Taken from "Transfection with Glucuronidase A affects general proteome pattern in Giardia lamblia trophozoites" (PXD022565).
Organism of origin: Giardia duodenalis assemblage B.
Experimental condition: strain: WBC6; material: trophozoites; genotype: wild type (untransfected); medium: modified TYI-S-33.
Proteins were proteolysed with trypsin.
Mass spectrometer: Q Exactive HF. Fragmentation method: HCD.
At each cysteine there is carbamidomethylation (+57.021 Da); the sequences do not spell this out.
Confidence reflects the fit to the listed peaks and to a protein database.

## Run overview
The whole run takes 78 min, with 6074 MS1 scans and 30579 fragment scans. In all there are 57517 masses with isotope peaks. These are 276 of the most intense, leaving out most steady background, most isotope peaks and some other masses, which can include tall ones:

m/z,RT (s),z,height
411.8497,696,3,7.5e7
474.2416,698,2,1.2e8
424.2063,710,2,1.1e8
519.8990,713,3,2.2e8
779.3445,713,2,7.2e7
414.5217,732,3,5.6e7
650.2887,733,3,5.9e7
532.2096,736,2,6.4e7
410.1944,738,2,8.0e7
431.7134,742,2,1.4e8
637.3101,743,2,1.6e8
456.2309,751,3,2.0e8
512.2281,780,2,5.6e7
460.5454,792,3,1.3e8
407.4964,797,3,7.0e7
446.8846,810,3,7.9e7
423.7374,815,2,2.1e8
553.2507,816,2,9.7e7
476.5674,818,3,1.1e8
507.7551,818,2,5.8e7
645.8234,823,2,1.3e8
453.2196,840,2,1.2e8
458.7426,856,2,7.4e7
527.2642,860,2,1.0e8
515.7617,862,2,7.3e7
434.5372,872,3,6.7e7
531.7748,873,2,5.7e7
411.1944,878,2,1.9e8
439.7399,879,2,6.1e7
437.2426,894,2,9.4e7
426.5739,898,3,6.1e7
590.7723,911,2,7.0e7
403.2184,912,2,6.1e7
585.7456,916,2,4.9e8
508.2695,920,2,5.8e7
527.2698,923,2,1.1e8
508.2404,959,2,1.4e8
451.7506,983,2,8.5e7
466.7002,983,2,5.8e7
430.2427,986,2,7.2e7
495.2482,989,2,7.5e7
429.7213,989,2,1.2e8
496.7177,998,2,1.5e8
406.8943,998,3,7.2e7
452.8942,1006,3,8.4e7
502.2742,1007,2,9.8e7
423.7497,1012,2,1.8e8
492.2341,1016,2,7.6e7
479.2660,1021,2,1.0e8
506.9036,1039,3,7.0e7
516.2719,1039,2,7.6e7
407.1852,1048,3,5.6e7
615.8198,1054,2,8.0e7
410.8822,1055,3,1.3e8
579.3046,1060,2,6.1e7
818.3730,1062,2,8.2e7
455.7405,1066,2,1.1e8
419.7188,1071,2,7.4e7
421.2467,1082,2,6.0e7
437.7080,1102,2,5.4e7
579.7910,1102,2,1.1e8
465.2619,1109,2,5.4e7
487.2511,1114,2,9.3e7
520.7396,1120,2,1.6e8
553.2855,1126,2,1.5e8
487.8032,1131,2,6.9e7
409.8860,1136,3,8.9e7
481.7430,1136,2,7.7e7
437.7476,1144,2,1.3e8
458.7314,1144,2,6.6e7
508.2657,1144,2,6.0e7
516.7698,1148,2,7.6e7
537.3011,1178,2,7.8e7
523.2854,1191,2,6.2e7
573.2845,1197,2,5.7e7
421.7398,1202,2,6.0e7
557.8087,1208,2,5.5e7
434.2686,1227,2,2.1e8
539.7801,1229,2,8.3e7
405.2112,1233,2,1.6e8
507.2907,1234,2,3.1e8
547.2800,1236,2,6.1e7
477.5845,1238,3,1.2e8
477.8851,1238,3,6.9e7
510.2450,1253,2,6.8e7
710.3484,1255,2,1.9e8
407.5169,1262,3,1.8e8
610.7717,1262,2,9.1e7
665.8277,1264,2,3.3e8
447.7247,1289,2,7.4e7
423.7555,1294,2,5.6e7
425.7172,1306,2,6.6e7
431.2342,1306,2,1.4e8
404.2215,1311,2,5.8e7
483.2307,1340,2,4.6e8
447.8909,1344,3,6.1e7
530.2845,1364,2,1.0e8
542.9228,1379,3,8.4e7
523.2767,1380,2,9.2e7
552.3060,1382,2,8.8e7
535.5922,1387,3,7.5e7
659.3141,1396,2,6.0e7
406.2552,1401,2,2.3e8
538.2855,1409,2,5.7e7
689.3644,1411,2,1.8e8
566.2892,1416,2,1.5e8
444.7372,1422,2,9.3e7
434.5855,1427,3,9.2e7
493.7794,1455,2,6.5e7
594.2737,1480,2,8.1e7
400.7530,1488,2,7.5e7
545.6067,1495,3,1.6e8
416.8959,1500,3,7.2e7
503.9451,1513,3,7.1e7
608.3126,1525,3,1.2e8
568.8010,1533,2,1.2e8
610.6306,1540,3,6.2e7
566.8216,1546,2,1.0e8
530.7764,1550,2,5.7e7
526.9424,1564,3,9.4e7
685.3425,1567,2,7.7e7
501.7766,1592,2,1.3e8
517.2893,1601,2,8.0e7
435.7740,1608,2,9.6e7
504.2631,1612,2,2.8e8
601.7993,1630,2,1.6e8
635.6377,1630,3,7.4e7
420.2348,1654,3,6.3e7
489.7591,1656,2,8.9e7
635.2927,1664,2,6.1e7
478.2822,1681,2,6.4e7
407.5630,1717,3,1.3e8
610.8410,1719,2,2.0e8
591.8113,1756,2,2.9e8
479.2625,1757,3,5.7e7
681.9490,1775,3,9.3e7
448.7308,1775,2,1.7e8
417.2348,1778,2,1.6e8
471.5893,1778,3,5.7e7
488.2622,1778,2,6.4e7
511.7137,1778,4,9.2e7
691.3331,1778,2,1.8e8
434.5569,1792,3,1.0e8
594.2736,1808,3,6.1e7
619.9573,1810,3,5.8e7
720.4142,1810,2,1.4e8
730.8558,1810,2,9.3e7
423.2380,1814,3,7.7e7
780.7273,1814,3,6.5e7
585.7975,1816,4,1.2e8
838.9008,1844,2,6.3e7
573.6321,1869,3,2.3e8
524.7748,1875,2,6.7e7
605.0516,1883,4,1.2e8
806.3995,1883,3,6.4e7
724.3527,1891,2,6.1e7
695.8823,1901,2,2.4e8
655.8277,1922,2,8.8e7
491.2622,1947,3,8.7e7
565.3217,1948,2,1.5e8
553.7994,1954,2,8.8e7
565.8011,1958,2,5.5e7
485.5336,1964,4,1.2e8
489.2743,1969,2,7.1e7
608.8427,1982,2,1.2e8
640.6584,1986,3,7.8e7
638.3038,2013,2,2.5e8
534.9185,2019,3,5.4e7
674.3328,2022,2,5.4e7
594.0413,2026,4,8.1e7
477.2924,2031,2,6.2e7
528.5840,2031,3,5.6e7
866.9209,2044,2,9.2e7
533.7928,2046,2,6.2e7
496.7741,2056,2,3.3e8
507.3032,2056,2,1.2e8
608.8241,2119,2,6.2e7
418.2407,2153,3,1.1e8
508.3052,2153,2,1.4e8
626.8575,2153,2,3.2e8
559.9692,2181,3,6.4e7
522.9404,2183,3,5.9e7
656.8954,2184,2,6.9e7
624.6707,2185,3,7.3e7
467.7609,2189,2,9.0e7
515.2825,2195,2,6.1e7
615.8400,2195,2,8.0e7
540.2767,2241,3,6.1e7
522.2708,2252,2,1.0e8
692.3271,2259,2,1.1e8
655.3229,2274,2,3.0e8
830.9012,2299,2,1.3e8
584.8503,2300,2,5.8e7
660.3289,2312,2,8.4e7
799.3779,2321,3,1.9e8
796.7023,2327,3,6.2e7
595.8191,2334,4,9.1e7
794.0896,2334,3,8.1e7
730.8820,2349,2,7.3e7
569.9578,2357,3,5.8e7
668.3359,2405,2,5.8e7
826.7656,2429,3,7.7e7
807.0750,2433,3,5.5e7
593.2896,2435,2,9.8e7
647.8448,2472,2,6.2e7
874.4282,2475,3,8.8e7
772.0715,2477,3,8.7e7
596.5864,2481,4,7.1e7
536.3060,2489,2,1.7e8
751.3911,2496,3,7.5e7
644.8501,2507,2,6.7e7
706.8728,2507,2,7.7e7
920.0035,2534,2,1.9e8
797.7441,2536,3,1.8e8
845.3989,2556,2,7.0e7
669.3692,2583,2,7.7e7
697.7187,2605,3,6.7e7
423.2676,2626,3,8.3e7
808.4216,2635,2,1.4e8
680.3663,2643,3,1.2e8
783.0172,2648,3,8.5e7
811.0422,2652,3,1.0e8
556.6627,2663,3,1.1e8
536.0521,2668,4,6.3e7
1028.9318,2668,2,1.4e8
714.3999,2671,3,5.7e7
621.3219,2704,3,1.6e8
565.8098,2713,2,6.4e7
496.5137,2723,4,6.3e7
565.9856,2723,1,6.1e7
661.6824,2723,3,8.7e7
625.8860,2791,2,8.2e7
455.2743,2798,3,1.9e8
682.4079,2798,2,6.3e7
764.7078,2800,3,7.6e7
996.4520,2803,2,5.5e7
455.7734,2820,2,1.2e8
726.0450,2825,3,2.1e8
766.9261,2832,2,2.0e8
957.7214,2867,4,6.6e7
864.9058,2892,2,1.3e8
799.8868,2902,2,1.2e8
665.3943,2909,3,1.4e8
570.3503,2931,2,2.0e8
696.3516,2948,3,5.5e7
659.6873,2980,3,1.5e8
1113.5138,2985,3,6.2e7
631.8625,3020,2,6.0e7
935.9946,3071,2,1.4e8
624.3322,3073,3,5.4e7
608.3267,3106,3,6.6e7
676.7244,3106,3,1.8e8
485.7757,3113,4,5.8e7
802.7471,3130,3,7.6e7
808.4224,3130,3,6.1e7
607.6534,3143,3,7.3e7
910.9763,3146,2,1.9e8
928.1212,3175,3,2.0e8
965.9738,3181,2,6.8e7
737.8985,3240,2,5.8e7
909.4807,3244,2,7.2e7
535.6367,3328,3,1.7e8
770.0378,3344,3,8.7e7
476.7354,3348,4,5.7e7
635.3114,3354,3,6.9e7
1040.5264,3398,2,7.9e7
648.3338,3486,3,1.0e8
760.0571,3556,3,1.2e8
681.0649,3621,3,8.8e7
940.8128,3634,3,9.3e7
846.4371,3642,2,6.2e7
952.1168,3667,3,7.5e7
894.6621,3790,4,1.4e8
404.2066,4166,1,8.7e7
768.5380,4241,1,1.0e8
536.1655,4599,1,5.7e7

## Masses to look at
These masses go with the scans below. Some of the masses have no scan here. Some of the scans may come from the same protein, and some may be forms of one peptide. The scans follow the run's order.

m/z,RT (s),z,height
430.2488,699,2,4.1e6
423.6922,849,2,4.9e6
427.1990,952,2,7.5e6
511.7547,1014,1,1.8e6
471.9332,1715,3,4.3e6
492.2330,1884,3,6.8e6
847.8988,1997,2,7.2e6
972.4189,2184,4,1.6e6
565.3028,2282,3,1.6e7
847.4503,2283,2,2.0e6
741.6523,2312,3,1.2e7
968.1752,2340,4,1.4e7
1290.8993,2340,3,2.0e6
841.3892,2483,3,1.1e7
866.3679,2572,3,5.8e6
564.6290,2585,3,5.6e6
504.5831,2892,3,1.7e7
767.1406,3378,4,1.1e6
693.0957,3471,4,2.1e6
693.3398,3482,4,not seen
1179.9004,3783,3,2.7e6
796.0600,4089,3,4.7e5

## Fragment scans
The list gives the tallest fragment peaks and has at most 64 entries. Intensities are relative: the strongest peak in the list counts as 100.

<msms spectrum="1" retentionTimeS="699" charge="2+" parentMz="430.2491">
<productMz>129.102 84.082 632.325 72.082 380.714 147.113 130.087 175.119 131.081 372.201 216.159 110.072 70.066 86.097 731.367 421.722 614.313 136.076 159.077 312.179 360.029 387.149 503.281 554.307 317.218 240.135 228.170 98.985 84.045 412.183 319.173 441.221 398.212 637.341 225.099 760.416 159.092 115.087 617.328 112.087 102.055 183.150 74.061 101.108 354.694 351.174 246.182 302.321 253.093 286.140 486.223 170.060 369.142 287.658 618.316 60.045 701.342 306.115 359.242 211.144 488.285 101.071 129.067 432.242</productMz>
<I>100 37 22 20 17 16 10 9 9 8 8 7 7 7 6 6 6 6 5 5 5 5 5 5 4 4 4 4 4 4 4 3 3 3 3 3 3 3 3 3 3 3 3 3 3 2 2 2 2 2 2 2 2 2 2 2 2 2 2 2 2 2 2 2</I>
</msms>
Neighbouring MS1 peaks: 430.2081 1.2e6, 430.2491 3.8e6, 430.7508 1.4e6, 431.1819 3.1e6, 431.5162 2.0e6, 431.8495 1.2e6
Plausible peptides:
1) VKEADAVK [high]
From: phosphoglycerate mutase (2,3-diphosphoglycerate-independent) (QR46_1894, A0A132NVG4)
Assignments: 147.113 -> y1+, 246.182 -> y2+, 317.218 -> y3+, 432.242 -> y4+, 503.281 -> y5+, 632.325 -> y6+, 760.416 -> y7+, 380.714 -> y7++, 228.170 -> b2+, 614.313 -> b6+, 129.102 -> y1-H2O+, 130.087 -> y1-NH3+, 372.201 -> y7-NH3++, 211.144 -> b2-NH3+, 286.140 -> internal DAV, 387.149 -> internal EADA, 72.082 -> immonium V, 84.045 -> immonium E-H2O, 84.082 -> immonium K-NH3, 101.108 -> immonium K, 102.055 -> immonium E

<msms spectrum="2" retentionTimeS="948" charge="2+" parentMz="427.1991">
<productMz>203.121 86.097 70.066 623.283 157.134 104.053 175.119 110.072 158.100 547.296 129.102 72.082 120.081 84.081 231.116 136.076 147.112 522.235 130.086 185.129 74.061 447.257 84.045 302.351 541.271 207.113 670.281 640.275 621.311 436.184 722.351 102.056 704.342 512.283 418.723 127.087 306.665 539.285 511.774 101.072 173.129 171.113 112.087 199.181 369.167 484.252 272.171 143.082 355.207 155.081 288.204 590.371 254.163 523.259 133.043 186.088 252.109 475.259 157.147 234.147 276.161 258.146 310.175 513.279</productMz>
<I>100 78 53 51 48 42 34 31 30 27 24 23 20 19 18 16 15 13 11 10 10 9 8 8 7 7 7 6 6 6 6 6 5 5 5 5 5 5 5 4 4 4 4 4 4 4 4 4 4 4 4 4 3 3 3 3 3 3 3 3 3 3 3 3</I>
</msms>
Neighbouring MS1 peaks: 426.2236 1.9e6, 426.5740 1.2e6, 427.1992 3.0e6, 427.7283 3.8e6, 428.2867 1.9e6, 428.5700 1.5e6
Plausible peptides:
1) MVTTMDR [high]
From: phosphoglycerate mutase (2,3-diphosphoglycerate-independent) (QR46_1894, A0A132NVG4)
Assignments: 175.119 -> y1+, 522.235 -> y4+, 623.283 -> y5+, 722.351 -> y6+, 231.116 -> b2+, 704.342 -> y6-H2O+, 203.121 -> a2+, 72.082 -> immonium V, 74.061 -> immonium T, 104.053 -> immonium M, 112.087 -> immonium R-NH3

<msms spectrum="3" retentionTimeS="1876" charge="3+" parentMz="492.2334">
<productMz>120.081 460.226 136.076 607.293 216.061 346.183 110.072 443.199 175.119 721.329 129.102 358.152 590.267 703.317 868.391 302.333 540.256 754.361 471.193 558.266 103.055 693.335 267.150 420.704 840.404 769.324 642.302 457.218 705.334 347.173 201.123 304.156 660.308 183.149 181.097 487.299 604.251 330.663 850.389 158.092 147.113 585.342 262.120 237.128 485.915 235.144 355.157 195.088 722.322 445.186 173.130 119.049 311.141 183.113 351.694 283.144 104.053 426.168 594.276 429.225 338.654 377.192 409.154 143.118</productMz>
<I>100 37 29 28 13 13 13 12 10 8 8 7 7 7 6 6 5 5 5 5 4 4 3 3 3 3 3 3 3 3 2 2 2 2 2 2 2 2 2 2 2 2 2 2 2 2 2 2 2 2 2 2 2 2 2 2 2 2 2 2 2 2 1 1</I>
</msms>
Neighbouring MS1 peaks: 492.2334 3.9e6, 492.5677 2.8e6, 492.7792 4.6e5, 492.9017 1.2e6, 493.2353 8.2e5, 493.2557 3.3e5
Plausible peptides:
1) YGHVTYFFNGNR [high]
From: phosphoglycerate mutase (2,3-diphosphoglycerate-independent) (QR46_1894, A0A132NVG4)
Assignments: 175.119 -> y1+, 346.183 -> y3+, 460.226 -> y4+, 607.293 -> y5+, 754.361 -> y6+, 358.152 -> b3+, 457.218 -> b4+, 558.266 -> b5+, 721.329 -> b6+, 868.391 -> b7+, 158.092 -> y1-NH3+, 443.199 -> y4-NH3+, 590.267 -> y5-NH3+, 540.256 -> b5-H2O+, 703.317 -> b6-H2O+, 850.389 -> b7-H2O+, 429.225 -> a4+, 693.335 -> a6+, 840.404 -> a7+, 173.130 -> internal VT-CO, 183.113 -> internal VT-H2O, 195.088 -> internal GH, 201.123 -> internal VT, 262.120 -> internal FN, 283.144 -> internal YF-CO, 311.141 -> internal YF, 110.072 -> immonium H, 120.081 -> immonium F, 136.076 -> immonium Y

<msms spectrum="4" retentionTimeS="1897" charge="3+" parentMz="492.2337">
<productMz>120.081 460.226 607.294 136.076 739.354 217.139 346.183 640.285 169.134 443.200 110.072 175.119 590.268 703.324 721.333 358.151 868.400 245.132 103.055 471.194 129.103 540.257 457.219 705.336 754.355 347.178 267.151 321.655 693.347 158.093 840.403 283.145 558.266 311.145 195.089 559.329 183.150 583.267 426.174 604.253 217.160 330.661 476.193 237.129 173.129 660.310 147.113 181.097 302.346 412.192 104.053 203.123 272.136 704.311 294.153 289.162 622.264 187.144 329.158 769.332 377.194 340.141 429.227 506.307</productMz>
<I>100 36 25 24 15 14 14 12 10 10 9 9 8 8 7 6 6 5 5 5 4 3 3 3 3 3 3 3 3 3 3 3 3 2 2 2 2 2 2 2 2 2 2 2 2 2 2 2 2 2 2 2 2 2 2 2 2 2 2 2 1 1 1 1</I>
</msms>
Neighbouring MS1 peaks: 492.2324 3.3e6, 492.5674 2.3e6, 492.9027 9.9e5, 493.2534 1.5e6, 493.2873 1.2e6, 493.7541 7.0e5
The same precursor as scan 3 and at about the same time. The peaks in common include scan 3's b5+, b6+, b7+, y1+, y3+, y4+, y5+ and y6+.
Plausible peptides:
1) YGHVTYFFNGNR [high]
From: phosphoglycerate mutase (2,3-diphosphoglycerate-independent) (QR46_1894, A0A132NVG4)
Assignments: 175.119 -> y1+, 289.162 -> y2+, 346.183 -> y3+, 460.226 -> y4+, 607.294 -> y5+, 754.355 -> y6+, 358.151 -> b3+, 457.219 -> b4+, 558.266 -> b5+, 721.333 -> b6+, 868.400 -> b7+, 158.093 -> y1-NH3+, 272.136 -> y2-NH3+, 329.158 -> y3-NH3+, 443.200 -> y4-NH3+, 590.268 -> y5-NH3+, 340.141 -> b3-H2O+, 540.257 -> b5-H2O+, 703.324 -> b6-H2O+, 429.227 -> a4+, 840.403 -> a7+, 195.089 -> internal GH, 110.072 -> immonium H, 120.081 -> immonium F, 136.076 -> immonium Y

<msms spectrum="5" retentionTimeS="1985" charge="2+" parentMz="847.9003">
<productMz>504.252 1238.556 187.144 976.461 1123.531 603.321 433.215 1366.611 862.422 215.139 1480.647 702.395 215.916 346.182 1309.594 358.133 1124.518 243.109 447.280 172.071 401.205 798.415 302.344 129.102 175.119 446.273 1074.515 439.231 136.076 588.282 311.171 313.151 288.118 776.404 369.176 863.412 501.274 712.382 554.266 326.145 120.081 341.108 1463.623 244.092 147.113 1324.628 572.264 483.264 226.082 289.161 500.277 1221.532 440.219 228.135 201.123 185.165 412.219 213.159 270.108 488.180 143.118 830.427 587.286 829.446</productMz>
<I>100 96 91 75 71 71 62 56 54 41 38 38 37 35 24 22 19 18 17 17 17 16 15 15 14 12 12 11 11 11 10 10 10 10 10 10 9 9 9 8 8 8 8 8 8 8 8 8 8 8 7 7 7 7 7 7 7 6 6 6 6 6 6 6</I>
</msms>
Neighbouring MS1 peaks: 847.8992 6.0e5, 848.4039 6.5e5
Plausible peptides:
1) TLNGADFNCVVASGGGR [high]
From: phosphoglycerate mutase (2,3-diphosphoglycerate-independent) (QR46_1894, A0A132NVG4)
Assignments: 175.119 -> y1+, 289.161 -> y3+, 346.182 -> y4+, 433.215 -> y5+, 504.252 -> y6+, 603.321 -> y7+, 702.395 -> y8+, 862.422 -> y9+, 976.461 -> y10+, 1123.531 -> y11+, 1238.556 -> y12+, 1309.594 -> y13+, 1366.611 -> y14+, 1480.647 -> y15+, 215.139 -> b2+, 572.264 -> b6+, 1221.532 -> y12-NH3+, 1463.623 -> y15-NH3+, 311.171 -> b3-H2O+, 369.176 -> b4-NH3+, 439.231 -> b5-H2O+, 440.219 -> b5-NH3+, 187.144 -> a2+, 172.071 -> internal NG, 228.135 -> internal LN, 243.109 -> internal NGA, 244.092 -> internal GAD, 358.133 -> internal NGAD, 120.081 -> immonium F

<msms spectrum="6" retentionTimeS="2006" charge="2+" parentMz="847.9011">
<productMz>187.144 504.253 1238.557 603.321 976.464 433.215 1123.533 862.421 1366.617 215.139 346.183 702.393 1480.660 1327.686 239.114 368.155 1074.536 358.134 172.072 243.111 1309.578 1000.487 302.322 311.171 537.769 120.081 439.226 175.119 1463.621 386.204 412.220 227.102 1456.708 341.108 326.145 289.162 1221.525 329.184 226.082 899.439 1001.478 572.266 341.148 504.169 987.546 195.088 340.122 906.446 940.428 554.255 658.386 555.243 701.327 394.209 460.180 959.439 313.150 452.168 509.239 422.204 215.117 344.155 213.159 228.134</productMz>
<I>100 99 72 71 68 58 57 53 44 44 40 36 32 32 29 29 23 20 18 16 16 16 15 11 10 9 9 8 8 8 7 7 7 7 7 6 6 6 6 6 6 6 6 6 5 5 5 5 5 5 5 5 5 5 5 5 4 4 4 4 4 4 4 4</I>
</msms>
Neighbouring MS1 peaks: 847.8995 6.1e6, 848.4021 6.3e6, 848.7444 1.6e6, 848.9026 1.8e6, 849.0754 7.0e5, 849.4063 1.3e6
Same precursor as scan 5 and at about the same time. Recurring here: that scan's y7+, y8+, y9+, y10+, y11+, y12+, y14+ and y15+.
Plausible peptides:
1) TLNGADFNCVVASGGGR [high]
From: phosphoglycerate mutase (2,3-diphosphoglycerate-independent) (QR46_1894, A0A132NVG4)
Assignments: 175.119 -> y1+, 289.162 -> y3+, 346.183 -> y4+, 433.215 -> y5+, 504.253 -> y6+, 603.321 -> y7+, 702.393 -> y8+, 862.421 -> y9+, 976.464 -> y10+, 1123.533 -> y11+, 1238.557 -> y12+, 1366.617 -> y14+, 1480.660 -> y15+, 215.139 -> b2+, 329.184 -> b3+, 386.204 -> b4+, 572.266 -> b6+, 959.439 -> y10-NH3+, 1221.525 -> y12-NH3+, 1463.621 -> y15-NH3+, 311.171 -> b3-H2O+, 439.226 -> b5-H2O+, 554.255 -> b6-H2O+, 555.243 -> b6-NH3+, 701.327 -> b7-H2O+, 187.144 -> a2+, 172.072 -> internal NG, 228.134 -> internal LN, 243.111 -> internal NGA, 358.134 -> internal NGAD, 120.081 -> immonium F

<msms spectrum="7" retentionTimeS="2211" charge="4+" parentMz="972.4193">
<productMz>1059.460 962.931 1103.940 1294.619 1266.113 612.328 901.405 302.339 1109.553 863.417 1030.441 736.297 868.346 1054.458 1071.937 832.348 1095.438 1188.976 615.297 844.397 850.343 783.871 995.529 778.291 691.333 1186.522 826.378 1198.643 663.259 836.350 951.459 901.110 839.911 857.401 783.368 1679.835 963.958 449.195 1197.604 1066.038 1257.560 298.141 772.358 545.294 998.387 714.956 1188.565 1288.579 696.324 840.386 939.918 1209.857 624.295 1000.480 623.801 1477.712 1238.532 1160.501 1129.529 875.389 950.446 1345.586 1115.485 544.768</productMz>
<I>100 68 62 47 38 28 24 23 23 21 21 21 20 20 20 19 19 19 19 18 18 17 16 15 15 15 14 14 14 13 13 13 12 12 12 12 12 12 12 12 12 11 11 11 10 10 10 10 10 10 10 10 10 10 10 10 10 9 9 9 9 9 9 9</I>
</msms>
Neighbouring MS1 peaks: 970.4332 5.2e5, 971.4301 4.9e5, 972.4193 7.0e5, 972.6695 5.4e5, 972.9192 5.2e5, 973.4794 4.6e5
Plausible peptides:
1) YPN(deam)TQLYAHGTYVGLPDDTDM(ox)GNSEVGHNCIGCGR isolated at M+1 [low]
2) YPNTQLYAHGTYVGLPDDTDM(ox)GNSEVGHNCIGCGR isolated at M+2 [very low]
3) YPNTQ(deam)LYAHGTYVGLPDDTDM(ox)GNSEVGHNCIGCGR isolated at M+1 [very low]
From: phosphoglycerate mutase (2,3-diphosphoglycerate-independent) (QR46_1894, A0A132NVG4)
Assignments, assuming the first: 449.195 -> y4+, 836.350 -> y7+, 1030.441 -> y9+, 1345.586 -> y12+, 832.348 -> y15++, 1103.940 -> y20++, 736.297 -> y20+++, 1238.532 -> y23++, 624.295 -> b11++, 783.871 -> b14++, 1679.835 -> b15+, 1071.937 -> y20-CH4SO++, 1095.438 -> y20-NH3++

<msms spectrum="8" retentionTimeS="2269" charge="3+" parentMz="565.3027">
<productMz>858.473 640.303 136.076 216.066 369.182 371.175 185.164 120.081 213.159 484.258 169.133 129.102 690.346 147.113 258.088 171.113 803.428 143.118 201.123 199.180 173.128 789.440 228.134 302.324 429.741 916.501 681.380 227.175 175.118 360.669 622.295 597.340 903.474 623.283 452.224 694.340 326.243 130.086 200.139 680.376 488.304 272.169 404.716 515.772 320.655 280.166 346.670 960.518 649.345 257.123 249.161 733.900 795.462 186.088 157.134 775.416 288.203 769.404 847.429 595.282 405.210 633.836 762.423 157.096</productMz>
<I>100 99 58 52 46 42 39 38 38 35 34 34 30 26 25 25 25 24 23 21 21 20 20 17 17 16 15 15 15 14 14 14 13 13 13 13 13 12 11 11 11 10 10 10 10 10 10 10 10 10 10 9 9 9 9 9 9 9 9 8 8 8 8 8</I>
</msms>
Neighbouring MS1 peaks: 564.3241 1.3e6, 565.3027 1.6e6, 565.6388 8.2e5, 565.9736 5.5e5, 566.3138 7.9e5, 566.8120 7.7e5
Plausible peptides:
1) TSHSLNPVPCIIIDK [fairly high]
From: phosphoglycerate mutase (2,3-diphosphoglycerate-independent) (QR46_1894, A0A132NVG4)
Assignments: 147.113 -> y1+, 488.304 -> y4+, 858.473 -> y7+, 429.741 -> y7++, 640.303 -> b6+, 320.655 -> b6++, 369.182 -> b7++, 129.102 -> y1-H2O+, 130.086 -> y1-NH3+, 622.295 -> b6-H2O+, 623.283 -> b6-NH3+, 360.669 -> b7-NH3++, 595.282 -> b11-NH3++, 371.175 -> internal PCI, 452.224 -> internal HSLN, 484.258 -> internal PCII, 597.340 -> internal PCIII, 680.376 -> internal PVPCII

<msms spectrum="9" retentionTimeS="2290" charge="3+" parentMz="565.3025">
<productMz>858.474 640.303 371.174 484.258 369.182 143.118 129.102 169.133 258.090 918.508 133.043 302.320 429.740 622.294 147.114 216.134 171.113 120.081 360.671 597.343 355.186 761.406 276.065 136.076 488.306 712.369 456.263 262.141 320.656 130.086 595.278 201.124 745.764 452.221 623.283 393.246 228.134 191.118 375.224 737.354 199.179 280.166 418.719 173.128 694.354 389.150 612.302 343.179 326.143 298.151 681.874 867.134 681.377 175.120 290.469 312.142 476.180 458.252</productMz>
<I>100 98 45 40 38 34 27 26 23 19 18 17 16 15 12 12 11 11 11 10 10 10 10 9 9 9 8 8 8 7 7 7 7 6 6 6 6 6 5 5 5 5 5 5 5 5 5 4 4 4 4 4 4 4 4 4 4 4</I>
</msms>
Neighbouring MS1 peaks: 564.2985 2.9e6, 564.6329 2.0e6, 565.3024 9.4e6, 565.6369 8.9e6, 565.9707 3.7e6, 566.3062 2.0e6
Same precursor as scan 8 and at about the same time. The peaks in common include that scan's b6+, b6++, b7++, y1+, y4+, y7+ and y7++.
Plausible peptides:
1) TSHSLNPVPCIIIDK [high]
From: phosphoglycerate mutase (2,3-diphosphoglycerate-independent) (QR46_1894, A0A132NVG4)
Assignments: 147.114 -> y1+, 262.141 -> y2+, 375.224 -> y3+, 488.306 -> y4+, 858.474 -> y7+, 429.740 -> y7++, 326.143 -> b3+, 640.303 -> b6+, 320.656 -> b6++, 737.354 -> b7+, 369.182 -> b7++, 418.719 -> b8++, 129.102 -> y1-H2O+, 130.086 -> y1-NH3+, 622.294 -> b6-H2O+, 623.283 -> b6-NH3+, 312.142 -> b6-NH3++, 360.671 -> b7-NH3++, 595.278 -> b11-NH3++, 298.151 -> a3+, 173.128 -> internal SL-CO, 201.124 -> internal SL, 228.134 -> internal LN, 258.090 -> internal PC, 371.174 -> internal PCI, 452.221 -> internal HSLN, 484.258 -> internal PCII, 597.343 -> internal PCIII, 712.369 -> internal PCIIID, 133.043 -> immonium C(cam)

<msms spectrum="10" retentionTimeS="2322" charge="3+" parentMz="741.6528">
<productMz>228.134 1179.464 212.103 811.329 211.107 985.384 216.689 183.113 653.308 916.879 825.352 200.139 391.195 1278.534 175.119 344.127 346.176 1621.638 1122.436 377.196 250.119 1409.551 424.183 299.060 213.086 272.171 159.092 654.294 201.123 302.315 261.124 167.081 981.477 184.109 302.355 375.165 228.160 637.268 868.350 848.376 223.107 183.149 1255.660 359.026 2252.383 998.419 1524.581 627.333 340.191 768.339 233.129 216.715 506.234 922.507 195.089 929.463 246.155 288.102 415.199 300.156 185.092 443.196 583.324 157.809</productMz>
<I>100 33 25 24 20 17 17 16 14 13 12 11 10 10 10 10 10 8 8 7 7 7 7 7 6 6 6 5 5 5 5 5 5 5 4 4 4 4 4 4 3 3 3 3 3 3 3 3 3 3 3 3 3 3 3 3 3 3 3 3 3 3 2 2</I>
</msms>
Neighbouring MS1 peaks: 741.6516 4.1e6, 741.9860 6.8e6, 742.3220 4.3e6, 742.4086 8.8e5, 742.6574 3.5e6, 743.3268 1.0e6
Plausible peptides:
1) LNYPNPDMVGHCGDFEMAR [high]
From: phosphoglycerate mutase (2,3-diphosphoglycerate-independent) (QR46_1894, A0A132NVG4)
Assignments: 175.119 -> y1+, 246.155 -> y2+, 377.196 -> y3+, 506.234 -> y4+, 653.308 -> y5+, 768.339 -> y6+, 825.352 -> y7+, 985.384 -> y8+, 1122.436 -> y9+, 1179.464 -> y10+, 1278.534 -> y11+, 1524.581 -> y13+, 1621.638 -> y14+, 811.329 -> y14++, 868.350 -> y15++, 916.879 -> y16++, 998.419 -> y17++, 228.134 -> b2+, 391.195 -> b3+, 211.107 -> b2-NH3+, 200.139 -> a2+, 184.109 -> internal PN-CO, 185.092 -> internal PD-CO, 195.089 -> internal GH, 212.103 -> internal PN, 213.086 -> internal PD, 233.129 -> internal YP-CO, 261.124 -> internal YP, 344.127 -> internal PDM, 375.165 -> internal NYP, 424.183 -> internal PNPD, 443.196 -> internal PDMV, 654.294 -> internal PNPDMV

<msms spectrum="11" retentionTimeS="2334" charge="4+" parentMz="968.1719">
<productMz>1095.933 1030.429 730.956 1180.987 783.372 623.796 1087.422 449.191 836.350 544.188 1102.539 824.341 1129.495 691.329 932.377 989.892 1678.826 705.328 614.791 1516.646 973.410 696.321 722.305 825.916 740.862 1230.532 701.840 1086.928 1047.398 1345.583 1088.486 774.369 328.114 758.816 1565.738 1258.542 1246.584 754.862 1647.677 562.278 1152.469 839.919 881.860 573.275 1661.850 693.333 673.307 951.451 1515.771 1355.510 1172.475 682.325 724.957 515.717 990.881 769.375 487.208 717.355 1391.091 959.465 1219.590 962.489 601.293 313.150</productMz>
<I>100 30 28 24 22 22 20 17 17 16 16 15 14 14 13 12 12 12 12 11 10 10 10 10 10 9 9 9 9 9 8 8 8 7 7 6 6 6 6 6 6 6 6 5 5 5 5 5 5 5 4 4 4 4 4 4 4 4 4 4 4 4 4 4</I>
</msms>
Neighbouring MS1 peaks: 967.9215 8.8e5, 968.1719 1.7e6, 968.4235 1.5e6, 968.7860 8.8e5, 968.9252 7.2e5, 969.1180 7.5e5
Plausible peptides:
1) YPNTQLYAHGTYVGLPDDTDMGNSEVGHNCIGCGR isolated at M+1 [high]
From: phosphoglycerate mutase (2,3-diphosphoglycerate-independent) (QR46_1894, A0A132NVG4)
Assignments: 449.191 -> y4+, 562.278 -> y5+, 722.305 -> y6+, 836.350 -> y7+, 973.410 -> y8+, 487.208 -> y8++, 1030.429 -> y9+, 515.717 -> y9++, 1129.495 -> y10+, 1258.542 -> y11+, 1345.583 -> y12+, 1516.646 -> y14+, 758.816 -> y14++, 1647.677 -> y15+, 824.341 -> y15++, 881.860 -> y16++, 932.377 -> y17++, 989.892 -> y18++, 1047.398 -> y19++, 1095.933 -> y20++, 730.956 -> y20+++, 1152.469 -> y21++, 1180.987 -> y22++, 1230.532 -> y23++, 1391.091 -> y26++, 717.355 -> b6+, 951.451 -> b8+, 573.275 -> b10++, 1246.584 -> b11+, 623.796 -> b11++, 705.328 -> b12++, 754.862 -> b13++, 1565.738 -> b14+, 783.372 -> b14++, 1678.826 -> b15+, 839.919 -> b15++, 1086.928 -> y20-H2O++, 1087.422 -> y20-NH3++, 1172.475 -> y22-NH3++, 614.791 -> b11-H2O++, 696.321 -> b12-H2O++, 774.369 -> b14-H2O++, 313.150 -> internal PNT, 328.114 -> internal PDD, 544.188 -> internal PDDTD

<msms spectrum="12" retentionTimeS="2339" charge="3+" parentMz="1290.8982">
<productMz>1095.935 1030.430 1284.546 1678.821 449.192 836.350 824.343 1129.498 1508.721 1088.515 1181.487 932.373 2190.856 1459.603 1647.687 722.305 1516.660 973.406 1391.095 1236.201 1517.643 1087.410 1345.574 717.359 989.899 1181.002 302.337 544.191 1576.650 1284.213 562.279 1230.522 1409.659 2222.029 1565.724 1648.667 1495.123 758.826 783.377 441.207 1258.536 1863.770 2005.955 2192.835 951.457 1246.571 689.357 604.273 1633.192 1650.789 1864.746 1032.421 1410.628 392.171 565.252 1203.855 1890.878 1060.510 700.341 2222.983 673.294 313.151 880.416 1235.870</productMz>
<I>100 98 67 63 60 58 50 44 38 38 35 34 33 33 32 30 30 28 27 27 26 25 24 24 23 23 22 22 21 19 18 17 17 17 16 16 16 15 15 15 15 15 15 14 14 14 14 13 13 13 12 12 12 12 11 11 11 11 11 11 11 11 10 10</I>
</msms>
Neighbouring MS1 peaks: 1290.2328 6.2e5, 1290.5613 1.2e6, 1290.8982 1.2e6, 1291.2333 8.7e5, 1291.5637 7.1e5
Plausible peptides:
1) YPNTQLYAHGTYVGLPDDTDMGNSEVGHNCIGCGR isolated at M+2 [high]
From: phosphoglycerate mutase (2,3-diphosphoglycerate-independent) (QR46_1894, A0A132NVG4)
Assignments: 392.171 -> y3+, 449.192 -> y4+, 562.279 -> y5+, 722.305 -> y6+, 836.350 -> y7+, 973.406 -> y8+, 1030.430 -> y9+, 1129.498 -> y10+, 565.252 -> y10++, 1258.536 -> y11+, 1345.574 -> y12+, 673.294 -> y12++, 1459.603 -> y13+, 1516.660 -> y14+, 758.826 -> y14++, 1647.687 -> y15+, 824.343 -> y15++, 1863.770 -> y17+, 932.373 -> y17++, 989.899 -> y18++, 2190.856 -> y20+, 1095.935 -> y20++, 1181.002 -> y22++, 1230.522 -> y23++, 1391.095 -> y26++, 1495.123 -> y28++, 1576.650 -> y29++, 1633.192 -> y30++, 1235.870 -> y34+++, 604.273 -> b5+, 717.359 -> b6+, 880.416 -> b7+, 951.457 -> b8+, 1088.515 -> b9+, 1246.571 -> b11+, 1409.659 -> b12+, 1508.721 -> b13+, 1565.724 -> b14+, 783.377 -> b14++, 1678.821 -> b15+, 1890.878 -> b17+, 2005.955 -> b18+, 2222.029 -> b20+, 1087.410 -> y20-NH3++, 700.341 -> b6-NH3+, 689.357 -> a6+, 1284.213 -> precursor-H2O+++, 1284.546 -> precursor-NH3+++, 313.151 -> internal PNT, 441.207 -> internal PNTQ, 544.191 -> internal PDDTD, 1236.201 -> y34+++ 13C

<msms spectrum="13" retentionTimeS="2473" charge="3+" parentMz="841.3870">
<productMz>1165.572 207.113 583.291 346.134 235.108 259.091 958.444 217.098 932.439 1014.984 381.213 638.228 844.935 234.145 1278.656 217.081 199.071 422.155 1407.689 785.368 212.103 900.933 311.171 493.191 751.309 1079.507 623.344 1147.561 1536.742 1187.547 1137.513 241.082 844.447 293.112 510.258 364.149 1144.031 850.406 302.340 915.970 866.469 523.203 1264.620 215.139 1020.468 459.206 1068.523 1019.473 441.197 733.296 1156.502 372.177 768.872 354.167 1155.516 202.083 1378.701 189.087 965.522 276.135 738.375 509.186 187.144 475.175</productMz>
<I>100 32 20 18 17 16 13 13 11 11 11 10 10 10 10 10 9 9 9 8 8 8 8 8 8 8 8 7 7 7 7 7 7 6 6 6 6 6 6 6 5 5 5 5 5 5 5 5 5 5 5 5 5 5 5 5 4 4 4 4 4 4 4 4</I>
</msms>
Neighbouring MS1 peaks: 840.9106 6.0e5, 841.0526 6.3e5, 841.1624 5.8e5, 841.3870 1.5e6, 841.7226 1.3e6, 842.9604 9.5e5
Plausible peptides:
1) FSEELDTYEEIPSDKDIEFSK isolated at M+1 [high]
From: phosphoglycerate mutase (2,3-diphosphoglycerate-independent) (QR46_1894, A0A132NVG4)
Assignments: 234.145 -> y2+, 381.213 -> y3+, 510.258 -> y4+, 623.344 -> y5+, 738.375 -> y6+, 866.469 -> y7+, 1068.523 -> y9+, 1165.572 -> y10+, 583.291 -> y10++, 1278.656 -> y11+, 1407.689 -> y12+, 1536.742 -> y13+, 768.872 -> y13++, 850.406 -> y14++, 900.933 -> y15++, 958.444 -> y16++, 1014.984 -> y17++, 1079.507 -> y18++, 1144.031 -> y19++, 1187.547 -> y20++, 235.108 -> b2+, 364.149 -> b3+, 493.191 -> b4+, 1147.561 -> y10-H2O+, 217.098 -> b2-H2O+, 475.175 -> b4-H2O+, 207.113 -> a2+, 189.087 -> internal SE-CO, 199.071 -> internal SE-H2O, 217.081 -> internal SE, 241.082 -> internal EE-H2O, 259.091 -> internal EE, 293.112 -> internal YE, 354.167 -> internal EEL-H2O, 372.177 -> internal EEL, 422.155 -> internal YEE, 459.206 -> internal SEEL, 509.186 -> internal DTYE, 523.203 -> internal TYEE

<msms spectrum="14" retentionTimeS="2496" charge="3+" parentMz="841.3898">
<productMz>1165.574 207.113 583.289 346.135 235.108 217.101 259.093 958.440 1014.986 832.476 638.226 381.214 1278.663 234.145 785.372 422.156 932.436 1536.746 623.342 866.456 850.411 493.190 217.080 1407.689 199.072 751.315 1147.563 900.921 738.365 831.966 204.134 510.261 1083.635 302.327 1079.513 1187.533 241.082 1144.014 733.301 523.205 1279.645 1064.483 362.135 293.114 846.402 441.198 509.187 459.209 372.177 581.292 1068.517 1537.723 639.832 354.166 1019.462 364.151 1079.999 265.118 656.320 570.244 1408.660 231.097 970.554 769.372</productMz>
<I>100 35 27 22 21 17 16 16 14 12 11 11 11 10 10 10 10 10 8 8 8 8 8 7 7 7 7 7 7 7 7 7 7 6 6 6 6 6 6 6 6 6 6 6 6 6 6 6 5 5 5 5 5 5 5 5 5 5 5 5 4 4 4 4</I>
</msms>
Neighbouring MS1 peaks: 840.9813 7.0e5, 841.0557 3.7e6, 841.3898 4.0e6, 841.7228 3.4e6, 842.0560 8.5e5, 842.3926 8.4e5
Plausible peptides:
1) FSEELDTYEEIPSDKDIEFSK isolated at M+1 [high]
From: phosphoglycerate mutase (2,3-diphosphoglycerate-independent) (QR46_1894, A0A132NVG4)
Assignments: 234.145 -> y2+, 381.214 -> y3+, 510.261 -> y4+, 623.342 -> y5+, 738.365 -> y6+, 866.456 -> y7+, 1068.517 -> y9+, 1165.574 -> y10+, 583.289 -> y10++, 1278.663 -> y11+, 639.832 -> y11++, 1407.689 -> y12+, 1536.746 -> y13+, 850.411 -> y14++, 900.921 -> y15++, 958.440 -> y16++, 1014.986 -> y17++, 1079.513 -> y18++, 1144.014 -> y19++, 1187.533 -> y20++, 235.108 -> b2+, 364.151 -> b3+, 493.190 -> b4+, 1147.563 -> y10-H2O+, 217.101 -> b2-H2O+, 346.135 -> b3-H2O+, 207.113 -> a2+, 199.072 -> internal SE-H2O, 217.080 -> internal SE, 231.097 -> internal EE-CO, 241.082 -> internal EE-H2O, 259.093 -> internal EE, 265.118 -> internal TY, 293.114 -> internal YE, 354.166 -> internal EEL-H2O, 372.177 -> internal EEL, 422.156 -> internal YEE, 459.209 -> internal SEEL, 509.187 -> internal DTYE, 523.205 -> internal TYEE, 656.320 -> internal PSDKDI

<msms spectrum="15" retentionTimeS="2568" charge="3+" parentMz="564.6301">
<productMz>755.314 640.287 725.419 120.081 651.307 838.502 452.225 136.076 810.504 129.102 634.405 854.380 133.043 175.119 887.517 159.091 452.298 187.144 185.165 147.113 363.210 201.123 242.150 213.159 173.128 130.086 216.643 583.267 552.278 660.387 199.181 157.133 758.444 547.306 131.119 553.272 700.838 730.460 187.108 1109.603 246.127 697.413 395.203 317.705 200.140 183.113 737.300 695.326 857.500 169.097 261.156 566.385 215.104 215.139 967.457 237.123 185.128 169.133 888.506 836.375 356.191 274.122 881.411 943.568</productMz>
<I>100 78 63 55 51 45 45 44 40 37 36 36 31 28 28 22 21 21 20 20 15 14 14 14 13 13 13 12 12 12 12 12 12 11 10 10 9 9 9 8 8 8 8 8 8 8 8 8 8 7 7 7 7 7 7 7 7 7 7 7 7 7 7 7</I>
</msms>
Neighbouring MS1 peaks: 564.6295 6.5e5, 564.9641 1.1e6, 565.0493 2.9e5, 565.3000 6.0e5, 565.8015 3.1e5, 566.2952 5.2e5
Plausible peptides:
1) RPVVLCIVDGMGYGR [high]
From: phosphoglycerate mutase (2,3-diphosphoglycerate-independent) (QR46_1894, A0A132NVG4)
Assignments: 175.119 -> y1+, 395.203 -> y3+, 452.225 -> y4+, 583.267 -> y5+, 640.287 -> y6+, 755.314 -> y7+, 854.380 -> y8+, 967.457 -> y9+, 452.298 -> b4+, 725.419 -> b6+, 363.210 -> b6++, 838.502 -> b7+, 1109.603 -> b10+, 737.300 -> y7-H2O+, 836.375 -> y8-H2O+, 697.413 -> a6+, 810.504 -> a7+, 185.165 -> internal VL-CO, 187.108 -> internal VD-CO, 213.159 -> internal VL, 215.104 -> internal VD, 246.127 -> internal LC-CO, 274.122 -> internal LC, 133.043 -> immonium C(cam), 136.076 -> immonium Y

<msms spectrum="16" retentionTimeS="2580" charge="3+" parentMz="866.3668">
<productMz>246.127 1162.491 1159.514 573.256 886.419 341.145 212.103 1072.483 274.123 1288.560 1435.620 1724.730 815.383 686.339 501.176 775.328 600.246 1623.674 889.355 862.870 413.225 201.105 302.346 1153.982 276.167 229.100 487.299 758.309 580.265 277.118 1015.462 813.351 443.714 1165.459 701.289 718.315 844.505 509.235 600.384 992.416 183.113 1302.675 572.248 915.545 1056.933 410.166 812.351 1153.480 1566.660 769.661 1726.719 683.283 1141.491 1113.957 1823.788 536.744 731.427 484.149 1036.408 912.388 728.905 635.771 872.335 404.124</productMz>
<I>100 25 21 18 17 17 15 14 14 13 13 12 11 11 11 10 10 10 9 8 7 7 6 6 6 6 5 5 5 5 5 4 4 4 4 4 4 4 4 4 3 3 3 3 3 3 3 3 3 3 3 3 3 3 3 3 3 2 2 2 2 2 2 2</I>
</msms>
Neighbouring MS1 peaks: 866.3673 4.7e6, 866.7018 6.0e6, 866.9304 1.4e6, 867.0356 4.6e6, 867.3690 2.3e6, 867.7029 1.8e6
Plausible peptides:
1) CIPNECVTGMFESGEAEICHTR [high]
Assignments: 276.167 -> y2+, 413.225 -> y3+, 573.256 -> y4+, 686.339 -> y5+, 815.383 -> y6+, 886.419 -> y7+, 443.714 -> y7++, 1015.462 -> y8+, 1072.483 -> y9+, 536.744 -> y9++, 1159.514 -> y10+, 580.265 -> y10++, 1288.560 -> y11+, 1435.620 -> y12+, 718.315 -> y12++, 1566.660 -> y13+, 1623.674 -> y14+, 812.351 -> y14++, 1724.730 -> y15+, 862.870 -> y15++, 1823.788 -> y16+, 992.416 -> y17++, 1056.933 -> y18++, 1113.957 -> y19++, 274.123 -> b2+, 1141.491 -> y10-H2O+, 635.771 -> y11-H2O++, 775.328 -> y13-NH3++, 1153.480 -> y20-H2O++, 1153.982 -> y20-NH3++, 246.127 -> a2+, 212.103 -> internal PN, 277.118 -> internal FE, 341.145 -> internal PNE, 404.124 -> internal NEC, 501.176 -> internal PNEC, 600.246 -> internal PNECV, 701.289 -> internal PNECVT

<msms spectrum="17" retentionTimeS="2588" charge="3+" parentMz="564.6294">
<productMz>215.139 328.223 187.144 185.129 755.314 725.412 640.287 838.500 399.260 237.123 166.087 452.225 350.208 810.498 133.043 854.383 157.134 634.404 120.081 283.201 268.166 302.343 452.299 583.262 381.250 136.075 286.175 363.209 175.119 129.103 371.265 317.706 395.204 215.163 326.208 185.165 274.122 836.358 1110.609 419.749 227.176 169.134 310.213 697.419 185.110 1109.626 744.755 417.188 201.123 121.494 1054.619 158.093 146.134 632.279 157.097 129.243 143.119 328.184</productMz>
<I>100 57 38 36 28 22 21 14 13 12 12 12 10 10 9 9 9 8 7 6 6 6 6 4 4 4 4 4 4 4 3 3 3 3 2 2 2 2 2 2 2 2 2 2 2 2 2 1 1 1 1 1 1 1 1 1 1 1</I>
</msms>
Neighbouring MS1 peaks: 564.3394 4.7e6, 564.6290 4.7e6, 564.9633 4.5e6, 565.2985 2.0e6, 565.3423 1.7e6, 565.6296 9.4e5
Same precursor as scan 15 and at about the same time. Shared peaks include scan 15's b7+, y1+, y3+, y4+, y5+, y6+, y7+ and y8+.
Plausible peptides:
1) RPVVLCIVDGMGYGR [high]
From: phosphoglycerate mutase (2,3-diphosphoglycerate-independent) (QR46_1894, A0A132NVG4)
Assignments: 175.119 -> y1+, 395.204 -> y3+, 452.225 -> y4+, 583.262 -> y5+, 640.287 -> y6+, 755.314 -> y7+, 854.383 -> y8+, 452.299 -> b4+, 725.412 -> b6+, 363.209 -> b6++, 838.500 -> b7+, 419.749 -> b7++, 158.093 -> y1-NH3+, 697.419 -> a6+, 810.498 -> a7+, 328.184 -> internal IVD, 133.043 -> immonium C(cam), 136.075 -> immonium Y

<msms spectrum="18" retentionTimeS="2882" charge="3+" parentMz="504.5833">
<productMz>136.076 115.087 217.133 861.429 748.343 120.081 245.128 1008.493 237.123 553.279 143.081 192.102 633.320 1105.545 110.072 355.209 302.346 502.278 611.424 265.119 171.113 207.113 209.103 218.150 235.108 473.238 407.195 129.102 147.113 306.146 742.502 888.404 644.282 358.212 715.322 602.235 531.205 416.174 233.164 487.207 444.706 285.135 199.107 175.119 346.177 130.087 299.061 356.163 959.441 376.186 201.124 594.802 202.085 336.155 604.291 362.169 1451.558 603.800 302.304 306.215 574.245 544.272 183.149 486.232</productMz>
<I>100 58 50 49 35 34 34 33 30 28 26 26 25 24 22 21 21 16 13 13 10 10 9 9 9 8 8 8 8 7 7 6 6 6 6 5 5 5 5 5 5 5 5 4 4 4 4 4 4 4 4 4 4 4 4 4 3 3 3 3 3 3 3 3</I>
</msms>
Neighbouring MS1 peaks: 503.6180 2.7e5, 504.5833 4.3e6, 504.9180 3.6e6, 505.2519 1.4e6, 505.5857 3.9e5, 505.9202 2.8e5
Plausible peptides:
1) AAYTPFLDMFHAK [high]
From: phosphoglycerate mutase (2,3-diphosphoglycerate-independent) (QR46_1894, A0A132NVG4)
Assignments: 147.113 -> y1+, 218.150 -> y2+, 355.209 -> y3+, 502.278 -> y4+, 633.320 -> y5+, 748.343 -> y6+, 861.429 -> y7+, 1008.493 -> y8+, 1105.545 -> y9+, 553.279 -> y9++, 603.800 -> y10++, 143.081 -> b2+, 306.146 -> b3+, 407.195 -> b4+, 129.102 -> y1-H2O+, 130.087 -> y1-NH3+, 201.124 -> y2-NH3+, 544.272 -> y9-H2O++, 594.802 -> y10-H2O++, 486.232 -> b5-H2O+, 115.087 -> a2+, 171.113 -> internal TP-CO, 199.107 -> internal TP, 207.113 -> internal AY-CO, 209.103 -> internal HA, 217.133 -> internal PF-CO, 235.108 -> internal AY, 237.123 -> internal YT-CO, 245.128 -> internal PF, 265.119 -> internal YT, 285.135 -> internal FH, 336.155 -> internal AYT, 346.177 -> internal TPF, 358.212 -> internal PFL, 362.169 -> internal YTP, 376.186 -> internal FLD, 416.174 -> internal MFH, 473.238 -> internal PFLD, 531.205 -> internal DMFH, 110.072 -> immonium H, 120.081 -> immonium F, 136.076 -> immonium Y

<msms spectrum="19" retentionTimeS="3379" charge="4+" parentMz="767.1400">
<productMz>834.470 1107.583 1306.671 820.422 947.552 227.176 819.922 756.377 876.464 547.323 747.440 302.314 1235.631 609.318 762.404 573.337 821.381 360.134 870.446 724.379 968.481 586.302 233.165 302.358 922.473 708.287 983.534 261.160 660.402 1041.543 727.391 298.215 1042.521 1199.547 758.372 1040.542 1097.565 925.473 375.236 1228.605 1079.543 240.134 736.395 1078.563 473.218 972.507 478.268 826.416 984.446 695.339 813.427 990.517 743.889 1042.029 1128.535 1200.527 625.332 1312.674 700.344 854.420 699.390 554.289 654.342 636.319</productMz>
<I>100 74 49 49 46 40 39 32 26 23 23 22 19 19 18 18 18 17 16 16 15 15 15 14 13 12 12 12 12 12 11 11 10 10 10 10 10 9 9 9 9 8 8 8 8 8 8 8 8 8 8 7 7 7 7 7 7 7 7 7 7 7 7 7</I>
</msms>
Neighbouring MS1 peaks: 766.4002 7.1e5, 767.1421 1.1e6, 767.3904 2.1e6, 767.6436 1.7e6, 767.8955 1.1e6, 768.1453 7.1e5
Plausible peptides:
1) NSTLHFLGLFSDGNVHSHINHLFSMLK [fairly high]
From: phosphoglycerate mutase (2,3-diphosphoglycerate-independent) (QR46_1894, A0A132NVG4)
Assignments: 478.268 -> y4+, 625.332 -> y5+, 968.481 -> y17++, 1042.029 -> y18++, 700.344 -> b6+, 813.427 -> b7+, 870.446 -> b8+, 983.534 -> b9+, 609.318 -> b11++, 695.339 -> b13++, 972.507 -> y8-NH3+
Likely interfering peptide: MSSIVKPPEAWFWYPITSR/3 at m/z 765.73, with 573.337 -> y5+, 736.395 -> y6+, 922.473 -> y7+, 1040.542 -> b10+

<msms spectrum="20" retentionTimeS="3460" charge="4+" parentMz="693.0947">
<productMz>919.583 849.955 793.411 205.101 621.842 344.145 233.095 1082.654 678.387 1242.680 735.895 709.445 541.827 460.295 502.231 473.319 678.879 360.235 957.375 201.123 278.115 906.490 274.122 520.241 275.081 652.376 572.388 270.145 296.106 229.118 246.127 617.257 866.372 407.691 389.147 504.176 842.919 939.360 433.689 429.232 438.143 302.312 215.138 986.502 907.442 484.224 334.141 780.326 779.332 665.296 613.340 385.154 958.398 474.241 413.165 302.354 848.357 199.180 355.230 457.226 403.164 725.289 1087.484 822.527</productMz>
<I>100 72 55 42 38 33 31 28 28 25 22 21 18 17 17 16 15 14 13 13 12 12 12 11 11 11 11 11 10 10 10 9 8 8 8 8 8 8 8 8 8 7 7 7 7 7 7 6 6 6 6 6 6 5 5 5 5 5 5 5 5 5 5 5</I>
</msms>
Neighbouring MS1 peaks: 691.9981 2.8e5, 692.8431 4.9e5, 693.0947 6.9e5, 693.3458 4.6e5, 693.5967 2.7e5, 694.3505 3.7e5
Plausible peptides:
1) TMTSVYNCILDDICYPIHVIGKR isolated at M+1 [high]
Assignments: 360.235 -> y3+, 473.319 -> y4+, 572.388 -> y5+, 709.445 -> y6+, 355.230 -> y6++, 822.527 -> y7+, 919.583 -> y8+, 460.295 -> y8++, 1082.654 -> y9+, 541.827 -> y9++, 1242.680 -> y10+, 621.842 -> y10++, 678.387 -> y11++, 735.895 -> y12++, 793.411 -> y13++, 849.955 -> y14++, 906.490 -> y15++, 986.502 -> y16++, 233.095 -> b2+, 334.141 -> b3+, 520.241 -> b5+, 957.375 -> b8+, 403.164 -> b4-H2O+, 502.231 -> b5-H2O+, 665.296 -> b6-H2O+, 779.332 -> b7-H2O+, 780.326 -> b7-NH3+, 939.360 -> b8-H2O+, 205.101 -> a2+, 201.123 -> internal LD-CO, 229.118 -> internal LD, 246.127 -> internal CI-CO, 274.122 -> internal CI, 275.081 -> internal NC, 278.115 -> internal YN, 344.145 -> internal LDD, 389.147 -> internal DIC, 438.143 -> internal YNC, 457.226 -> internal ILDD, 504.176 -> internal DDIC

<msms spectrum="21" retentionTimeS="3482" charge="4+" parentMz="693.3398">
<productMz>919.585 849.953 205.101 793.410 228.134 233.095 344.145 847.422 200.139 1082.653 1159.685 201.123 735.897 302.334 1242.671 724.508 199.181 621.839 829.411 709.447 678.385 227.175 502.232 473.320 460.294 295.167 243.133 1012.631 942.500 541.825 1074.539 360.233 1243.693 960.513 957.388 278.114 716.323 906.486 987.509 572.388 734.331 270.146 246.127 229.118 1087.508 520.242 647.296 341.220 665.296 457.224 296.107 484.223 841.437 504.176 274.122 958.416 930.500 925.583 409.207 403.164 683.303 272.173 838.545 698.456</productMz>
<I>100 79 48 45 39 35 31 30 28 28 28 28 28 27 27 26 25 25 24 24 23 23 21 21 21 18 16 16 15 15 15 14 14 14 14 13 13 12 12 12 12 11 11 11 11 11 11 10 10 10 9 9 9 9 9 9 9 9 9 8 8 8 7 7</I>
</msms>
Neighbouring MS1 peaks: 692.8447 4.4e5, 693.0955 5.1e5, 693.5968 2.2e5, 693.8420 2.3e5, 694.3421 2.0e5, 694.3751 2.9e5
Plausible peptides:
1) TMTSVYN(deam)CILDDICYPIHVIGKR isolated at M+1 [medium]
2) TMTSVYNCILDDICYPIHVIGKR isolated at M+2 [very low]
Assignments, assuming the first: 360.233 -> y3+, 473.320 -> y4+, 572.388 -> y5+, 709.447 -> y6+, 919.585 -> y8+, 460.294 -> y8++, 1082.653 -> y9+, 541.825 -> y9++, 1242.671 -> y10+, 621.839 -> y10++, 678.385 -> y11++, 735.897 -> y12++, 793.410 -> y13++, 849.953 -> y14++, 906.486 -> y15++, 233.095 -> b2+, 520.242 -> b5+, 683.303 -> b6+, 841.437 -> y14-NH3++, 403.164 -> b4-H2O+, 502.232 -> b5-H2O+, 665.296 -> b6-H2O+, 205.101 -> a2+, 199.181 -> internal IL-CO, 201.123 -> internal LD-CO, 227.175 -> internal IL, 229.118 -> internal LD, 246.127 -> internal CI-CO, 274.122 -> internal CI, 344.145 -> internal LDD, 504.176 -> internal DDIC

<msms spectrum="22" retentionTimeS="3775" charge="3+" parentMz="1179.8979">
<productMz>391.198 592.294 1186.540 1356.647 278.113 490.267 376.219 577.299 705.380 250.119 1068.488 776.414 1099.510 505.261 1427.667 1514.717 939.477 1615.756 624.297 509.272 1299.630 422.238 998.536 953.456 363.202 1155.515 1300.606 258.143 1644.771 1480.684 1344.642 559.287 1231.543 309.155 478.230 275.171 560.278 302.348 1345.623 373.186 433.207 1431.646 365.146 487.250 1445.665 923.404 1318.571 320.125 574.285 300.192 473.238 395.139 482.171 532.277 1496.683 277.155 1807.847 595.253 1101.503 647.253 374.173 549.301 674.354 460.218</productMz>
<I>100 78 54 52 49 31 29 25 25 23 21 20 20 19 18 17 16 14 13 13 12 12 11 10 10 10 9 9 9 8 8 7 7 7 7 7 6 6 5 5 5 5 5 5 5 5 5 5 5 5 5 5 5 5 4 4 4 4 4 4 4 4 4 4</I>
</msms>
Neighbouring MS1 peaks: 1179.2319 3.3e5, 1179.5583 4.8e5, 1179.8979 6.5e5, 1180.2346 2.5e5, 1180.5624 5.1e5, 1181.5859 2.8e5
Plausible peptides:
1) NYLVSPPNISDTLDDYLTSAGLSCYAISETQK isolated at M+2 [high]
From: phosphoglycerate mutase (2,3-diphosphoglycerate-independent) (QR46_1894, A0A132NVG4)
Assignments: 275.171 -> y2+, 376.219 -> y3+, 505.261 -> y4+, 592.294 -> y5+, 705.380 -> y6+, 776.414 -> y7+, 939.477 -> y8+, 1099.510 -> y9+, 1186.540 -> y10+, 1299.630 -> y11+, 1356.647 -> y12+, 1514.717 -> y14+, 1615.756 -> y15+, 278.113 -> b2+, 391.198 -> b3+, 490.267 -> b4+, 577.299 -> b5+, 674.354 -> b6+, 998.536 -> b9+, 1644.771 -> b15+, 1807.847 -> b16+, 258.143 -> y2-NH3+, 487.250 -> y4-H2O+, 574.285 -> y5-H2O+, 373.186 -> b3-H2O+, 374.173 -> b3-NH3+, 473.238 -> b4-NH3+, 559.287 -> b5-H2O+, 250.119 -> a2+, 363.202 -> a3+, 549.301 -> a5+, 277.155 -> internal YL, 300.192 -> internal LVS, 309.155 -> internal PPN, 395.139 -> internal CYA, 422.238 -> internal PPNI, 482.171 -> internal SCYA, 509.272 -> internal PPNIS, 624.297 -> internal PPNISD

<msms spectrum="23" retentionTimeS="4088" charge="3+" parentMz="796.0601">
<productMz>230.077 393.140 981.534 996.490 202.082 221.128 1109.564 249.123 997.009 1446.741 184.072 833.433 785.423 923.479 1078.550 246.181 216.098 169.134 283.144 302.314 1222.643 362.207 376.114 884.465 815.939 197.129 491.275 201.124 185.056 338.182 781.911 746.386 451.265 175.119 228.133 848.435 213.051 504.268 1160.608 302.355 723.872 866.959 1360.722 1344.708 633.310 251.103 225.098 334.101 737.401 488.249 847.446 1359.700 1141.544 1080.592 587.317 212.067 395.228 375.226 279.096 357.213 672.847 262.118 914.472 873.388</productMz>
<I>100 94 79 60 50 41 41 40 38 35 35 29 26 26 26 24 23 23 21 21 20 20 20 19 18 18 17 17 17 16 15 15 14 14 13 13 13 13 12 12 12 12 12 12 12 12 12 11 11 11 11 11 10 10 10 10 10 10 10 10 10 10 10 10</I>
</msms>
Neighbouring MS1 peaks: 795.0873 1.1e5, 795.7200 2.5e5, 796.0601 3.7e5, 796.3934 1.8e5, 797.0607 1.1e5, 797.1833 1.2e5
Plausible peptides:
1) NDYFNTAISHLIYSIEEEVK isolated at M+1 [high]
Assignments: 246.181 -> y2+, 375.226 -> y3+, 504.268 -> y4+, 633.310 -> y5+, 746.386 -> y6+, 833.433 -> y7+, 996.490 -> y8+, 1109.564 -> y9+, 1222.643 -> y10+, 1359.700 -> y11+, 1446.741 -> y12+, 723.872 -> y12++, 815.939 -> y14++, 923.479 -> y16++, 997.009 -> y17++, 1078.550 -> y18++, 230.077 -> b2+, 393.140 -> b3+, 357.213 -> y3-H2O+, 914.472 -> y16-H2O++, 212.067 -> b2-H2O+, 213.051 -> b2-NH3+, 376.114 -> b3-NH3+, 202.082 -> a2+, 201.124 -> internal IS, 216.098 -> internal NT, 225.098 -> internal SH, 251.103 -> internal YS, 262.118 -> internal FN, 279.096 -> internal DY, 338.182 -> internal ISH, 451.265 -> internal ISHL

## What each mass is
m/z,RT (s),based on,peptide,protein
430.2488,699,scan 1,VKEADAVK,"phosphoglycerate mutase (2,3-diphosphoglycerate-independent) (A0A132NVG4)"
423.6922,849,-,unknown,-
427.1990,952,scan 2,MVTTMDR,"phosphoglycerate mutase (2,3-diphosphoglycerate-independent) (A0A132NVG4)"
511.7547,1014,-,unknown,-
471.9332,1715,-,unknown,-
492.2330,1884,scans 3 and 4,YGHVTYFFNGNR,"phosphoglycerate mutase (2,3-diphosphoglycerate-independent) (A0A132NVG4)"
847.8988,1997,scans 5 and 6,TLNGADFNCVVASGGGR,"phosphoglycerate mutase (2,3-diphosphoglycerate-independent) (A0A132NVG4)"
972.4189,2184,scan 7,YPN(deam)TQLYAHGTYVGLPDDTDM(ox)GNSEVGHNCIGCGR isolated at M+1 (uncertain),"phosphoglycerate mutase (2,3-diphosphoglycerate-independent) (A0A132NVG4)"
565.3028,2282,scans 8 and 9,TSHSLNPVPCIIIDK,"phosphoglycerate mutase (2,3-diphosphoglycerate-independent) (A0A132NVG4)"
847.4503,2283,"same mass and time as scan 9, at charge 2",TSHSLNPVPCIIIDK,"phosphoglycerate mutase (2,3-diphosphoglycerate-independent) (A0A132NVG4)"
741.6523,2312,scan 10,LNYPNPDMVGHCGDFEMAR,"phosphoglycerate mutase (2,3-diphosphoglycerate-independent) (A0A132NVG4)"
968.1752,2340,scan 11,YPNTQLYAHGTYVGLPDDTDMGNSEVGHNCIGCGR isolated at M+1,"phosphoglycerate mutase (2,3-diphosphoglycerate-independent) (A0A132NVG4)"
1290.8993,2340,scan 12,YPNTQLYAHGTYVGLPDDTDMGNSEVGHNCIGCGR isolated at M+2,"phosphoglycerate mutase (2,3-diphosphoglycerate-independent) (A0A132NVG4)"
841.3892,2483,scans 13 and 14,FSEELDTYEEIPSDKDIEFSK isolated at M+1,"phosphoglycerate mutase (2,3-diphosphoglycerate-independent) (A0A132NVG4)"
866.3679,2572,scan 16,CIPNECVTGMFESGEAEICHTR,-
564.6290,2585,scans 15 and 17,RPVVLCIVDGMGYGR,"phosphoglycerate mutase (2,3-diphosphoglycerate-independent) (A0A132NVG4)"
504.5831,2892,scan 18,AAYTPFLDMFHAK,"phosphoglycerate mutase (2,3-diphosphoglycerate-independent) (A0A132NVG4)"
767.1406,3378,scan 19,NSTLHFLGLFSDGNVHSHINHLFSMLK,"phosphoglycerate mutase (2,3-diphosphoglycerate-independent) (A0A132NVG4)"
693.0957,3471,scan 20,TMTSVYNCILDDICYPIHVIGKR isolated at M+1,-
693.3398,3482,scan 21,TMTSVYN(deam)CILDDICYPIHVIGKR isolated at M+1 (uncertain),-
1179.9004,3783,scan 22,NYLVSPPNISDTLDDYLTSAGLSCYAISETQK isolated at M+2,"phosphoglycerate mutase (2,3-diphosphoglycerate-independent) (A0A132NVG4)"
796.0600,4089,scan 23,NDYFNTAISHLIYSIEEEVK isolated at M+1,-

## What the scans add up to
- Scans 1, 2, 3, 4, 5, 6, 7, 8, 9, 10, 11, 12, 13, 14, 15, 17, 18, 19 and 22: 12 peptides of phosphoglycerate mutase (2,3-diphosphoglycerate-independent) (QR46_1894, A0A132NVG4). These scans cover residues 19-89, 125-151, 190-213, 362-405, 409-429, 459-477 and 533-547 of its 590 residues.